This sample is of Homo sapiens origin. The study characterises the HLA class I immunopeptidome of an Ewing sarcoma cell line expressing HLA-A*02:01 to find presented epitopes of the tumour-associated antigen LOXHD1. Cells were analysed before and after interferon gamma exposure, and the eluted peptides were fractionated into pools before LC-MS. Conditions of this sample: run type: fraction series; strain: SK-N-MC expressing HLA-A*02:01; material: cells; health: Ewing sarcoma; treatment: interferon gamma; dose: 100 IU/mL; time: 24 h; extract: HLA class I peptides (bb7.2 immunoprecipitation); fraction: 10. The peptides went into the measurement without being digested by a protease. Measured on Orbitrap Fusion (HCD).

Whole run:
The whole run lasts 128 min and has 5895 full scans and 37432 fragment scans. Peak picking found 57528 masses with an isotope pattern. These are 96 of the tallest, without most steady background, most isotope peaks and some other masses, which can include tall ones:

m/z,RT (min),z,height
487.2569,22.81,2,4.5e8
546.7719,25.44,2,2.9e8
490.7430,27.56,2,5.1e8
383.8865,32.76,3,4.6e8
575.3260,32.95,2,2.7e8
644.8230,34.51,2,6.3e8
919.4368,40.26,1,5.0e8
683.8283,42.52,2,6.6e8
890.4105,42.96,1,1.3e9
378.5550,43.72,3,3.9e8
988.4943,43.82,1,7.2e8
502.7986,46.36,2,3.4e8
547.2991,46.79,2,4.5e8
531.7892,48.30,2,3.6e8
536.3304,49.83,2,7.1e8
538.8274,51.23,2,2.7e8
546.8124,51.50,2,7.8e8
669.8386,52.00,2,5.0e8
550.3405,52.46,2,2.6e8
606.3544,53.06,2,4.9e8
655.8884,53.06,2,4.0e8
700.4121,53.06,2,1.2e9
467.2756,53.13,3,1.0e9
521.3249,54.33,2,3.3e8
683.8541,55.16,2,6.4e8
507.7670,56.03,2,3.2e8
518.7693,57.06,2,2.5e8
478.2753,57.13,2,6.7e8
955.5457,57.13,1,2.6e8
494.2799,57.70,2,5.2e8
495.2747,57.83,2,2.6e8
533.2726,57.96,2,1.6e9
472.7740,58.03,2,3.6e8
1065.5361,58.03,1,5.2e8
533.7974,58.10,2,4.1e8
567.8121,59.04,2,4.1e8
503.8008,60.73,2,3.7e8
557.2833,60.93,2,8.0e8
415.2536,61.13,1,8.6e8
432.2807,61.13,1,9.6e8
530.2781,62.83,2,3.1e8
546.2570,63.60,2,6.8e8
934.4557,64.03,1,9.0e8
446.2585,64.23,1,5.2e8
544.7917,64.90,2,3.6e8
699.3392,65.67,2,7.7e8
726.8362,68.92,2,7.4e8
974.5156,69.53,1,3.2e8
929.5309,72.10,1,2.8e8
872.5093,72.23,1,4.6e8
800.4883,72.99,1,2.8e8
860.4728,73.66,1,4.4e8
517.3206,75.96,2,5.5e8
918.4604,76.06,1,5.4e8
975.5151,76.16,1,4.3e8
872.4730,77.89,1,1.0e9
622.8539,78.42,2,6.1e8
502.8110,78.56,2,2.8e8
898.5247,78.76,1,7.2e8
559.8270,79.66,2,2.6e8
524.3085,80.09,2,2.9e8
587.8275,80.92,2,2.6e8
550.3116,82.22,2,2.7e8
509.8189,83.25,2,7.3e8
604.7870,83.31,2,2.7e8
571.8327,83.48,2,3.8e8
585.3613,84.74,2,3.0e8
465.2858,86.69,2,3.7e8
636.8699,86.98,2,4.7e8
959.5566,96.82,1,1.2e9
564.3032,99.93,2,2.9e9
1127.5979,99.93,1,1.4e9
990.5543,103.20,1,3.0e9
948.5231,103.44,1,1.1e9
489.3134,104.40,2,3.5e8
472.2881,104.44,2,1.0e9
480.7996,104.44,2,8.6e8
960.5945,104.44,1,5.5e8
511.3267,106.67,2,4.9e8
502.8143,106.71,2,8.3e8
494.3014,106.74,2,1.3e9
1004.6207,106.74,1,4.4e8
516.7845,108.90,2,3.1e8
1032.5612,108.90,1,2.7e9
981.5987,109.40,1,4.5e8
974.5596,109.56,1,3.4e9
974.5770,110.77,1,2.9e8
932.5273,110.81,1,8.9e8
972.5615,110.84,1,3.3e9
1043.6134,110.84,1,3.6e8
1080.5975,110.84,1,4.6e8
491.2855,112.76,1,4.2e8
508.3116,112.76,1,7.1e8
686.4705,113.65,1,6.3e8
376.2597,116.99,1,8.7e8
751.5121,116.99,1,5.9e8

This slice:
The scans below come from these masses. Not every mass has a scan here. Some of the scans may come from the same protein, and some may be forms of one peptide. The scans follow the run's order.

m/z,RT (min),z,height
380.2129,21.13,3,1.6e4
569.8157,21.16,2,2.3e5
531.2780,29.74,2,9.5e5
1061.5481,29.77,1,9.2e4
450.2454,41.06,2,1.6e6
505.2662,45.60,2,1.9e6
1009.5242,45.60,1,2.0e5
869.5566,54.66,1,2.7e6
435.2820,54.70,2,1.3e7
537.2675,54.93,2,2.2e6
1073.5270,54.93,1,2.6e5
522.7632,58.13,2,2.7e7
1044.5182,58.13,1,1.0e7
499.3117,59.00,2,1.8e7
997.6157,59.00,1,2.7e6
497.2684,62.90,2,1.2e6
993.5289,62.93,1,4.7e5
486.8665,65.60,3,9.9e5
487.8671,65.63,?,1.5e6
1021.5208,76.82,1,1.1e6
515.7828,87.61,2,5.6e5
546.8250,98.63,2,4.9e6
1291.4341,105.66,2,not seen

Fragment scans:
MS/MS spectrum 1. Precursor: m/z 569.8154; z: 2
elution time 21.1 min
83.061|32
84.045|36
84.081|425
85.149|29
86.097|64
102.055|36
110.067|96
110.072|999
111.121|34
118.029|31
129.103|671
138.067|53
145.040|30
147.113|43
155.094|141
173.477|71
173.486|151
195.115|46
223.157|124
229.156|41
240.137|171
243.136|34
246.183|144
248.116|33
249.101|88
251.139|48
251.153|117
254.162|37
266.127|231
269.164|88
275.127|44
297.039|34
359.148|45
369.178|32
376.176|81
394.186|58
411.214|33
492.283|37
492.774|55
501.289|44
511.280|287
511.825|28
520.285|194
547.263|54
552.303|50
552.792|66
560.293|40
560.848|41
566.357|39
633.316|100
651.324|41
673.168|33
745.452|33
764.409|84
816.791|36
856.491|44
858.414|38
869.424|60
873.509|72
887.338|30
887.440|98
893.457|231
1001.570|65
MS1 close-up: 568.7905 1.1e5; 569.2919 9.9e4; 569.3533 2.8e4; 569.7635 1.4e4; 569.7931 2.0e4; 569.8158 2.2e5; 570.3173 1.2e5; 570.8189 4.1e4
Assignments:
  246.183 y_2
  745.452 y_6
  873.509 y_7
  1001.570 y_8
  501.289 y_8++
  266.127 b_2
  394.186 b_3
  651.324 b_5
  764.409 b_6
  893.457 b_7
  511.280 b_8++
  229.156 y_2-NH3
  856.491 y_7-NH3
  492.283 y_8-H2O++
  492.774 y_8-NH3++
  248.116 b_2-H2O
  249.101 b_2-NH3
  376.176 b_3-H2O
  633.316 b_5-H2O
  243.136 int(EL)
  84.045 imm(E-H2O)
  84.081 imm(K-NH3)
  86.097 imm(L/I)
  102.055 imm(E)
  110.072 imm(H)
Candidate: HQQKELEKV, probability 99%
From: Heat shock cognate 71 kDa protein (HSPA8, P11142)

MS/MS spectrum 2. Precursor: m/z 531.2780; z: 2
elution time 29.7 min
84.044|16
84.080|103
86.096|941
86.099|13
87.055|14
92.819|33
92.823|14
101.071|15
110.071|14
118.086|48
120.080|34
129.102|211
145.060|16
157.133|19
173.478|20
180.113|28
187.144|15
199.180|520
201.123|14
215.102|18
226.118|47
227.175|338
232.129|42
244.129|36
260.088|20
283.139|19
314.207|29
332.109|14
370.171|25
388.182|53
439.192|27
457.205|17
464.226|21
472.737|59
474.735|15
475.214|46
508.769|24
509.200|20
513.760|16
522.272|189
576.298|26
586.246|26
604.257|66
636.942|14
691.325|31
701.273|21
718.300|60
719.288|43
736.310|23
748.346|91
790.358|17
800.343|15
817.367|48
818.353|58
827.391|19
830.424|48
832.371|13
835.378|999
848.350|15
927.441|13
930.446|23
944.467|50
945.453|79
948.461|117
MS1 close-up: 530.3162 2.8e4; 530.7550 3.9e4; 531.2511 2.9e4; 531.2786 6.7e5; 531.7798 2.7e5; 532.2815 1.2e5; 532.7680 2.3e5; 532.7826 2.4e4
Assignments:
  118.086 y_1
  232.129 y_2
  576.298 y_5
  691.325 y_6
  748.346 y_7
  835.378 y_8
  948.461 y_9
  474.735 y_9++
  227.175 b_2
  314.207 b_3
  830.424 b_8
  944.467 b_9
  472.737 b_9++
  215.102 y_2-NH3
  817.367 y_8-H2O
  818.353 y_8-NH3
  930.446 y_9-H2O
  927.441 b_9-NH3
  464.226 b_9-NH3++
  199.180 a_2
  522.272 precursor-H2O++
  145.060 int(SG)
  201.123 int(LS)
  244.129 int(DK)
  260.088 int(SGD)
  388.182 int(SGDK)
  84.044 imm(E-H2O)
  84.080 imm(K-NH3)
  86.096 imm(L/I)
  87.055 imm(N)
Candidate: ILSGDKSENV, probability 99%
From: Heat shock cognate 71 kDa protein (HSPA8, P11142)

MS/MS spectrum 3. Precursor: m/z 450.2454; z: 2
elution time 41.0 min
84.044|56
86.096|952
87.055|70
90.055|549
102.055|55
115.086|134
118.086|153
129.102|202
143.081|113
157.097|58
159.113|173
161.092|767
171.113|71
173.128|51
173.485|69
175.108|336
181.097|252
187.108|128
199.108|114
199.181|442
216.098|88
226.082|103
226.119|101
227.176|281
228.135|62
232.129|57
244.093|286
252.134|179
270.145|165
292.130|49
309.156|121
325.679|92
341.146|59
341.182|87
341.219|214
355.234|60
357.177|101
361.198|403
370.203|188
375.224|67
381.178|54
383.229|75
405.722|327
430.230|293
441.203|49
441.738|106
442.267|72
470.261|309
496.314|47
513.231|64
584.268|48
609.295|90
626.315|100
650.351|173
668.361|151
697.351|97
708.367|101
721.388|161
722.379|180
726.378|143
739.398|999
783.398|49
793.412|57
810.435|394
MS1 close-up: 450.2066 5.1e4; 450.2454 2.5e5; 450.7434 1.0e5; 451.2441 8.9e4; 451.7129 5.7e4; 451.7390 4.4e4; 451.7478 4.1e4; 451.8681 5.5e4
Assignments:
  90.055 y_1
  161.092 y_2
  232.129 y_3
  430.230 y_5
  227.176 b_2
  341.219 b_3
  470.261 b_4
  668.361 b_6
  739.398 b_7
  810.435 b_8
  143.081 y_2-H2O
  650.351 b_6-H2O
  721.388 b_7-H2O
  722.379 b_7-NH3
  793.412 b_8-NH3
  199.181 a_2
  442.267 a_4
  171.113 int(PT-CO)
  181.097 int(PT-H2O)
  199.108 int(PT)
  216.098 int(NE-CO)
  226.082 int(NE-H2O)
  228.135 int(IN)
  244.093 int(NE)
  252.134 int(PTA-H2O)
  270.145 int(PTA)
  341.146 int(NEP)
  341.182 int(PTAA)
  357.177 int(INE)
  84.044 imm(E-H2O)
  86.096 imm(L/I)
  87.055 imm(N)
  102.055 imm(E)
Candidate: IINEPTAAA, probability 99%
From: Heat shock cognate 71 kDa protein (HSPA8, P11142) (or a close relative)

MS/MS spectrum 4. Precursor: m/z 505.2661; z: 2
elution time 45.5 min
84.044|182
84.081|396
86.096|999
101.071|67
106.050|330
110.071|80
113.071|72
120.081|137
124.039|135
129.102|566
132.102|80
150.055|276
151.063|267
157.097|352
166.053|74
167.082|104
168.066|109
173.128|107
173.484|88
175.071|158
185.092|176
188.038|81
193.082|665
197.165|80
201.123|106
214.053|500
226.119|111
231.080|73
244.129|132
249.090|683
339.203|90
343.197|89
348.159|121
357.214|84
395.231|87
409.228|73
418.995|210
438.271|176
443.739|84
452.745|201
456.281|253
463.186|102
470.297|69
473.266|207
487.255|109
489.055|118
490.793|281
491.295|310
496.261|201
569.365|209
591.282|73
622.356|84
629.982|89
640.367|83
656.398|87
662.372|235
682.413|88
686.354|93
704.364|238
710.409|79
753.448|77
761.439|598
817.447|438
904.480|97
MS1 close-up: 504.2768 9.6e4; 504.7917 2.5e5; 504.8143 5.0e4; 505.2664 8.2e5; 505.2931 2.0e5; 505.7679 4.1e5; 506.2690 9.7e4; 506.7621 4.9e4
Assignments:
  106.050 y_1
  193.082 y_2
  662.372 y_6
  761.439 y_7
  249.090 b_2
  348.159 b_3
  463.186 b_4
  591.282 b_5
  704.364 b_6
  817.447 b_7
  409.228 b_7++
  904.480 b_8
  452.745 b_8++
  175.071 y_2-H2O
  185.092 b_2-CH4SO
  231.080 b_2-H2O
  640.367 b_6-CH4SO
  686.354 b_6-H2O
  753.448 b_7-CH4SO
  443.739 b_8-H2O++
  473.266 precursor-CH4SO++
  496.261 precursor-H2O++
  173.128 int(LS-CO)
  201.123 int(LS)
  244.129 int(DK)
  343.197 int(VDK)
  357.214 int(DKL)
  456.281 int(VDKL)
  470.297 int(DKLL)
  84.081 imm(K-NH3)
  86.096 imm(L/I)
Candidate: TM(ox)VDKLLSS, probability 99%
From: Serine/threonine-protein kinase PLK1 (PLK1, P53350)

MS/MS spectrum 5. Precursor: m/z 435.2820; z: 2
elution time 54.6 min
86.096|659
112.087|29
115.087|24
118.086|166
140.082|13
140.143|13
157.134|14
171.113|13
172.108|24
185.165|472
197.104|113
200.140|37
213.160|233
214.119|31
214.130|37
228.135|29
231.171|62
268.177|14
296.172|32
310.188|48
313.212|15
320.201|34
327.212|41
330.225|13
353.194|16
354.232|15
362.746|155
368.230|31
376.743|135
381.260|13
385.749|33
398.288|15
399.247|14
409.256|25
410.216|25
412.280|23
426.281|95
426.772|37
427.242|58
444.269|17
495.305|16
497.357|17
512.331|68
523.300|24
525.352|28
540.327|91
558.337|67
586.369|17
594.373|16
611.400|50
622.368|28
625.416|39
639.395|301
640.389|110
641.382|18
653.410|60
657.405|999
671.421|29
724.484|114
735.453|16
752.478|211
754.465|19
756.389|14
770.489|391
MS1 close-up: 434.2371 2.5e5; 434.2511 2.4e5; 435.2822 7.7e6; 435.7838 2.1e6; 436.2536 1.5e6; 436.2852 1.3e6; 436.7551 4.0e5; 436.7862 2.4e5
Assignments:
  118.086 y_1
  231.171 y_2
  657.405 y_6
  770.489 y_7
  385.749 y_7++
  213.160 b_2
  426.281 b_4
  525.352 b_5
  639.395 b_6
  320.201 b_6++
  752.478 b_7
  376.743 b_7++
  409.256 b_4-NH3
  622.368 b_6-NH3
  735.453 b_7-NH3
  368.230 b_7-NH3++
  185.165 a_2
  398.288 a_4
  497.357 a_5
  611.400 a_6
  724.484 a_7
  426.772 precursor-NH3++
  171.113 int(LG)
  200.140 int(NL-CO)
  214.119 int(VN)
  214.130 int(GR)
  228.135 int(NL)
  327.212 int(LGR)
  427.242 int(GRVN)
  86.096 imm(L/I)
  112.087 imm(R-NH3)
Candidate: VLGRVNLV, probability 99%
From: DDB1- and CUL4-associated factor 7 (DCAF7, P61962)

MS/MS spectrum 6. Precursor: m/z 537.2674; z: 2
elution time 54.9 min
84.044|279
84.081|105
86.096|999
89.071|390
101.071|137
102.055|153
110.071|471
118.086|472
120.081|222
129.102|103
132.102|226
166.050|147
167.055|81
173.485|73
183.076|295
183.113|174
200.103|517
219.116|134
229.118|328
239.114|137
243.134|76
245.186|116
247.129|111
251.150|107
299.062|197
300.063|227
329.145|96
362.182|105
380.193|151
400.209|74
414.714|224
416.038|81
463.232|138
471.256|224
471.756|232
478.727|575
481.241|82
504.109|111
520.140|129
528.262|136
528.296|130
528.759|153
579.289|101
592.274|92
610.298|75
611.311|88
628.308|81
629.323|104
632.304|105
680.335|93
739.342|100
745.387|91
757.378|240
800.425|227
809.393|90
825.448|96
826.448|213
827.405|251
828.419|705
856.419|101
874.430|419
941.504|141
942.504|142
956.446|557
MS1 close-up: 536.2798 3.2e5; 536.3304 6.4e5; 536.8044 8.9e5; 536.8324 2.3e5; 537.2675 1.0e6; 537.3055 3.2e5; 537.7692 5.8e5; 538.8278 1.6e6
Assignments:
  118.086 y_1
  247.129 y_2
  632.304 y_5
  745.387 y_6
  874.430 y_7
  200.103 b_2
  329.145 b_3
  579.289 b_5
  680.335 b_6
  827.405 b_7
  956.446 b_8
  478.727 b_8++
  229.118 y_2-H2O
  856.419 y_7-H2O
  183.076 b_2-NH3
  809.393 b_7-H2O
  528.262 precursor-H2O++
  239.114 int(HT)
  243.134 int(EL)
  251.150 int(LH)
  362.182 int(ELH-H2O)
  380.193 int(ELH)
  481.241 int(ELHT)
  84.044 imm(E-H2O)
  86.096 imm(L/I)
  101.071 imm(Q)
  102.055 imm(E)
  110.071 imm(H)
  120.081 imm(F)
  528.759 precursor-H2O++ isotope
Candidate: AQELHTFEV, probability 99%
From: Ubiquitin-like FUBI-ribosomal protein eS30 fusion protein (FAU, P62861)

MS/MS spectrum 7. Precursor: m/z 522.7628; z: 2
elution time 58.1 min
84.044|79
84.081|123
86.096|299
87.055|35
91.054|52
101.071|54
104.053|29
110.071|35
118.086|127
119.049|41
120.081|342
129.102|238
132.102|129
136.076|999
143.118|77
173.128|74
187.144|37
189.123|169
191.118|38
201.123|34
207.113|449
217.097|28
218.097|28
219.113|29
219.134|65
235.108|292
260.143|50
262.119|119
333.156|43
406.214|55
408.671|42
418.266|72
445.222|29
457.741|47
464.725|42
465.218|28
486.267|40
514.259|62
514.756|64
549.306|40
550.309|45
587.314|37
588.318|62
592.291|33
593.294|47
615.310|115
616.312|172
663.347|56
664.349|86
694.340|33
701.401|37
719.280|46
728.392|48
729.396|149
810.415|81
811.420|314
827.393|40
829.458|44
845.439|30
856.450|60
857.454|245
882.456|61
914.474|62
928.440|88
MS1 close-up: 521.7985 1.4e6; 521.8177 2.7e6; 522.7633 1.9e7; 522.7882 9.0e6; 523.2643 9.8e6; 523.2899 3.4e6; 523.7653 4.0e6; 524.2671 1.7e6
Assignments:
  118.086 y_1
  219.134 y_2
  418.266 y_4
  549.306 y_5
  663.347 y_6
  810.415 y_7
  235.108 b_2
  201.123 y_2-H2O
  217.097 b_2-H2O
  207.113 a_2
  191.118 int(AF-CO)
  219.113 int(AF)
  260.143 int(MK)
  262.119 int(FN)
  333.156 int(AFN)
  445.222 int(NMKA)
  84.081 imm(K-NH3)
  87.055 imm(N)
  104.053 imm(M)
  120.081 imm(F)
  136.076 imm(Y)
Candidate: YAFNMKATV, probability 99%
From: Heat shock cognate 71 kDa protein (HSPA8, P11142)

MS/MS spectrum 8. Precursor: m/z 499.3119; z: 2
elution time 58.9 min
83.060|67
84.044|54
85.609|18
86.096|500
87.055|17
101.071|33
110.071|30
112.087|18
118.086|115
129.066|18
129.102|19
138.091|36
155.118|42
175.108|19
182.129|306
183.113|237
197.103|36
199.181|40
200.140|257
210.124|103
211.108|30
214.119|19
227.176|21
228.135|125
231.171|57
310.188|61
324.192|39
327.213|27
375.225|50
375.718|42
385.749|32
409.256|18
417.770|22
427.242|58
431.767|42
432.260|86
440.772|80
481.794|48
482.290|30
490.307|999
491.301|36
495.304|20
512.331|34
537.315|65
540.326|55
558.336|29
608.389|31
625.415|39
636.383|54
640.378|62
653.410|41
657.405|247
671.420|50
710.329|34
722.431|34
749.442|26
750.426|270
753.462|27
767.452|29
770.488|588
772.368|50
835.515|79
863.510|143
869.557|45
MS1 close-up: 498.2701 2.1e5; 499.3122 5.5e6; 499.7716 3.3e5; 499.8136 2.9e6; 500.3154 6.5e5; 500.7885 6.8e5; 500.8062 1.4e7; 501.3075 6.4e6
Compared with scan 5, this peptide measures about 128.06 Da heavier. Recurring here: scan 5's y_1, y_2, y_6, y_7 and y_7++. Shifted by that mass, divided by the ion's charge: that scan's b_5 to 653.410 (b_6 here), b_6 to 767.452 (b_7 here), b_7++ to 440.772 (b_8++ here).
Assignments:
  118.086 y_1
  231.171 y_2
  657.405 y_6
  770.488 y_7
  385.749 y_7++
  869.557 y_8
  228.135 b_2
  653.410 b_6
  767.452 b_7
  440.772 b_8++
  640.378 y_6-NH3
  753.462 y_7-NH3
  210.124 b_2-H2O
  211.108 b_2-NH3
  324.192 b_3-NH3
  537.315 b_5-NH3
  636.383 b_6-NH3
  749.442 b_7-H2O
  750.426 b_7-NH3
  375.225 b_7-H2O++
  375.718 b_7-NH3++
  863.510 b_8-NH3
  431.767 b_8-H2O++
  432.260 b_8-NH3++
  101.071 a_1
  200.140 a_2
  625.415 a_6
  490.307 precursor-H2O++
  214.119 int(VN)
  327.213 int(LGR)
  427.242 int(GRVN)
  84.044 imm(Q-NH3)
  86.096 imm(L/I)
  87.055 imm(N)
  112.087 imm(R-NH3)
Candidate: QVLGRVNLV, probability 99%
From: DDB1- and CUL4-associated factor 7 (DCAF7, P61962)

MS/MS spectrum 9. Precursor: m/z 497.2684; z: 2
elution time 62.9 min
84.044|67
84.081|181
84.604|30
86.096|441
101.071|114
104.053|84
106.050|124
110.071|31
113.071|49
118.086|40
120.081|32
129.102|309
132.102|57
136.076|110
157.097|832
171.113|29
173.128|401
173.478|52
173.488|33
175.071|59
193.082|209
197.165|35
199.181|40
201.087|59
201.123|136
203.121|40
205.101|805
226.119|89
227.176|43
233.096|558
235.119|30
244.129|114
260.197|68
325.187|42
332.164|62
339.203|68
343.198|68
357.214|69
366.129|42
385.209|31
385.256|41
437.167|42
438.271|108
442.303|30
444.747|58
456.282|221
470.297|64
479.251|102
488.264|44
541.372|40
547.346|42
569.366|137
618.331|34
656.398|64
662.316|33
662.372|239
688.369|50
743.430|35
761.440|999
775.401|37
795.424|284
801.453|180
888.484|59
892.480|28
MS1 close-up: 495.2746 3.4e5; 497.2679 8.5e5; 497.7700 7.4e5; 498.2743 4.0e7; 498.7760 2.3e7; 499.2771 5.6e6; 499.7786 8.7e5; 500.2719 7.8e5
Against scan 4, this peptide measures about 16.00 Da lighter. Shared peaks include scan 4's y_1, y_2, y_6 and y_7. Moved by the same mass: scan 4's b_2 to 233.096, b_3 to 332.164, b_6 to 688.369, b_7 to 801.453, b_8 to 888.484.
Assignments:
  106.050 y_1
  193.082 y_2
  547.346 y_5
  662.372 y_6
  761.440 y_7
  892.480 y_8
  233.096 b_2
  332.164 b_3
  688.369 b_6
  801.453 b_7
  888.484 b_8
  444.747 b_8++
  175.071 y_2-H2O
  743.430 y_7-H2O
  205.101 a_2
  488.264 precursor-H2O++
  173.128 int(LS-CO)
  199.181 int(LL-CO)
  201.123 int(LS)
  227.176 int(LL)
  244.129 int(DK)
  343.198 int(VDK)
  357.214 int(DKL)
  442.303 int(KLLS)
  456.282 int(VDKL)
  470.297 int(DKLL)
  84.081 imm(K-NH3)
  86.096 imm(L/I)
  104.053 imm(M)
Candidate: TMVDKLLSS, probability 99%
From: Serine/threonine-protein kinase PLK1 (PLK1, P53350)

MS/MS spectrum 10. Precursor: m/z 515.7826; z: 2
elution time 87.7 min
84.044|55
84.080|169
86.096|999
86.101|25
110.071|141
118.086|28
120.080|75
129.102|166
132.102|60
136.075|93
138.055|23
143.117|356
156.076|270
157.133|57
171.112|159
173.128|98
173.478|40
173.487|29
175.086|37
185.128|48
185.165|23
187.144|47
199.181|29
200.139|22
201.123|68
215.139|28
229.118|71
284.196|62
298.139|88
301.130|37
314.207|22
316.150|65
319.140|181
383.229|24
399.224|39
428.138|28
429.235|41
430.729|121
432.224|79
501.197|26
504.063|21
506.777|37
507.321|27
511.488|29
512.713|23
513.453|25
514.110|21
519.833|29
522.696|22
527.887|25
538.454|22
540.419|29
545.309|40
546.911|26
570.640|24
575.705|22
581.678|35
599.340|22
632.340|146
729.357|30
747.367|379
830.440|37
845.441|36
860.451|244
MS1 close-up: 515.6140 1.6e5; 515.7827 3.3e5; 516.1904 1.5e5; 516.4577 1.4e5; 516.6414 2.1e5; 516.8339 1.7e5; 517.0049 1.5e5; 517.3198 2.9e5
Assignments:
  156.076 y_1
  319.140 y_2
  432.224 y_3
  545.309 y_4
  632.340 y_5
  747.367 y_6
  860.451 y_7
  430.729 y_7++
  171.112 b_2
  284.196 b_3
  399.224 b_4
  599.340 b_6
  301.130 y_2-H2O
  729.357 y_6-H2O
  143.117 a_2
  506.777 precursor-H2O++
  173.128 int(SL-CO)
  201.123 int(SL)
  229.118 int(ID)
  298.139 int(IDS-H2O)
  314.207 int(SLI)
  316.150 int(IDS)
  429.235 int(LIDS)
  86.096 imm(L/I)
  110.071 imm(H)
  136.075 imm(Y)
Candidate: GLIDSLIYH, probability 99%
From: Endoplasmic reticulum-Golgi intermediate compartment protein 3 (ERGIC3, Q9Y282)

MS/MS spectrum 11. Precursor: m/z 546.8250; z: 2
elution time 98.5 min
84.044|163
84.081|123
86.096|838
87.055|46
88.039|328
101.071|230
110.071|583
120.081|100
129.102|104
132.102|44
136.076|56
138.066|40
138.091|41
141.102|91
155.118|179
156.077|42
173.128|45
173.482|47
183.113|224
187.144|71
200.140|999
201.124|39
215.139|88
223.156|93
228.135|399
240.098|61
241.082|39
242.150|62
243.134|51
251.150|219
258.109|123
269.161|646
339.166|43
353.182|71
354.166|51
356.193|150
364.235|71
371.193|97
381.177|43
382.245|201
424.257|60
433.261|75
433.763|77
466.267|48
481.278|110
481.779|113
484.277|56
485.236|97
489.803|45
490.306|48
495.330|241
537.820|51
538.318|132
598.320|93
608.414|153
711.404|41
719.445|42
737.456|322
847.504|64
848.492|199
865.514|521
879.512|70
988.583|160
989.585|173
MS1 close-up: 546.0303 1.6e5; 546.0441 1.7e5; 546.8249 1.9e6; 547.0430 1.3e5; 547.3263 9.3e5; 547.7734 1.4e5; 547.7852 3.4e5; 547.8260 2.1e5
Assignments:
  132.102 y_1
  269.161 y_2
  382.245 y_3
  495.330 y_4
  608.414 y_5
  865.514 y_7
  433.261 y_7++
  489.803 y_8++
  228.135 b_2
  485.236 b_4
  598.320 b_5
  711.404 b_6
  481.278 b_8++
  251.150 y_2-H2O
  364.235 y_3-H2O
  719.445 y_6-NH3
  847.504 y_7-H2O
  848.492 y_7-NH3
  424.257 y_7-H2O++
  339.166 b_3-H2O
  87.055 a_1
  200.140 a_2
  537.820 precursor-H2O++
  215.139 int(LE-CO)
  240.098 int(EQ-H2O)
  242.150 int(QL)
  243.134 int(LE)
  258.109 int(EQ)
  353.182 int(LEQ-H2O)
  371.193 int(LEQ)
  484.277 int(LEQL)
  84.044 imm(E-H2O)
  86.096 imm(L/I)
  101.071 imm(Q)
  110.071 imm(H)
  433.763 y_7++ isotope
  481.779 b_8++ isotope
  490.306 y_8++ isotope
Candidate: NLEQLLLHL, probability 70% / NLQELLLHL, probability 30%
From: Mitochondrial ribosome-associated GTPase 2 (MTG2, Q9H4K7), if the peptide is right

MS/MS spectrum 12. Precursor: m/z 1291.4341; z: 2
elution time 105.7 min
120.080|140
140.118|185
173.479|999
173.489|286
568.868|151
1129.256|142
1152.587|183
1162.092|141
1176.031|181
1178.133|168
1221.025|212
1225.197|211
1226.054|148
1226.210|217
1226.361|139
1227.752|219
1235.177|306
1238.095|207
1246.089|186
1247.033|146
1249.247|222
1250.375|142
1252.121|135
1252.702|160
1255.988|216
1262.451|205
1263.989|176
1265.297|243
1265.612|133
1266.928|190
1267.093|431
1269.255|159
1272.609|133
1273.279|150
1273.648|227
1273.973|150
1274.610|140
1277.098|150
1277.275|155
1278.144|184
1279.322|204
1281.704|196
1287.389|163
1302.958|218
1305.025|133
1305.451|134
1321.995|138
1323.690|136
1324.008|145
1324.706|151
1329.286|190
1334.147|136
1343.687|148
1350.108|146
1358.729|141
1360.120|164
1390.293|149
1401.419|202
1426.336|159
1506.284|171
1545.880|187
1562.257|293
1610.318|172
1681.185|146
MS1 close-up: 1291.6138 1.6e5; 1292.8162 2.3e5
Assignments: none made
Candidate: no confident match

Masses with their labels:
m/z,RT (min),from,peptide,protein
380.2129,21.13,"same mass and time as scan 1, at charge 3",HQQKELEKV,HSPA8
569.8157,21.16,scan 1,HQQKELEKV,HSPA8
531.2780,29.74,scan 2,ILSGDKSENV,HSPA8
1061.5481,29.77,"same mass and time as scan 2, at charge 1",ILSGDKSENV,HSPA8
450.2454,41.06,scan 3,IINEPTAAA,HSPA8 (or a close relative)
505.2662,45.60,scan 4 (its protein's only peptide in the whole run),TM(ox)VDKLLSS,PLK1 (rests on one peptide)
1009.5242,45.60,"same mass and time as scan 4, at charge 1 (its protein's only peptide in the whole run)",TM(ox)VDKLLSS,PLK1 (rests on one peptide)
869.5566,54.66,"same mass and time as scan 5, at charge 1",VLGRVNLV,DCAF7
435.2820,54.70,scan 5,VLGRVNLV,DCAF7
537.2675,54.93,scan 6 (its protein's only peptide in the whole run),AQELHTFEV,FAU (rests on one peptide)
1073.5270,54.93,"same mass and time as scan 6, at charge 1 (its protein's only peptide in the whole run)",AQELHTFEV,FAU (rests on one peptide)
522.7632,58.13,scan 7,YAFNMKATV,HSPA8
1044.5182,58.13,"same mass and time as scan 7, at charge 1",YAFNMKATV,HSPA8
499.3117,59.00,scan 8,QVLGRVNLV,DCAF7
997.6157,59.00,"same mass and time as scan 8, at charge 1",QVLGRVNLV,DCAF7
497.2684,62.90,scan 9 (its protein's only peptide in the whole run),TMVDKLLSS,PLK1 (rests on one peptide)
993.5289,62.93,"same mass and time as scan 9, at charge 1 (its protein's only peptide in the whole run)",TMVDKLLSS,PLK1 (rests on one peptide)
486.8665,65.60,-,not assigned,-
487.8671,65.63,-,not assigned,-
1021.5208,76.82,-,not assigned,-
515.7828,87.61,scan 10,GLIDSLIYH,ERGIC3
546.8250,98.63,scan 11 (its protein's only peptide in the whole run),NLEQLLLHL (uncertain),"MTG2, if the peptide is right (rests on one peptide)"
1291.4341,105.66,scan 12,not assigned,-

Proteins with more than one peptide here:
- Scans 1, 2, 3 and 7: 4 peptides of Heat shock cognate 71 kDa protein (HSPA8, P11142). These scans cover residues 172-180, 379-388, 545-553 and 594-602 of its 646 residues. 1 of the peptides could also come from a close relative.
- Scans 5 and 8: 2 peptides of DDB1- and CUL4-associated factor 7 (DCAF7, P61962). These scans cover residues 154-162 of its 342 residues.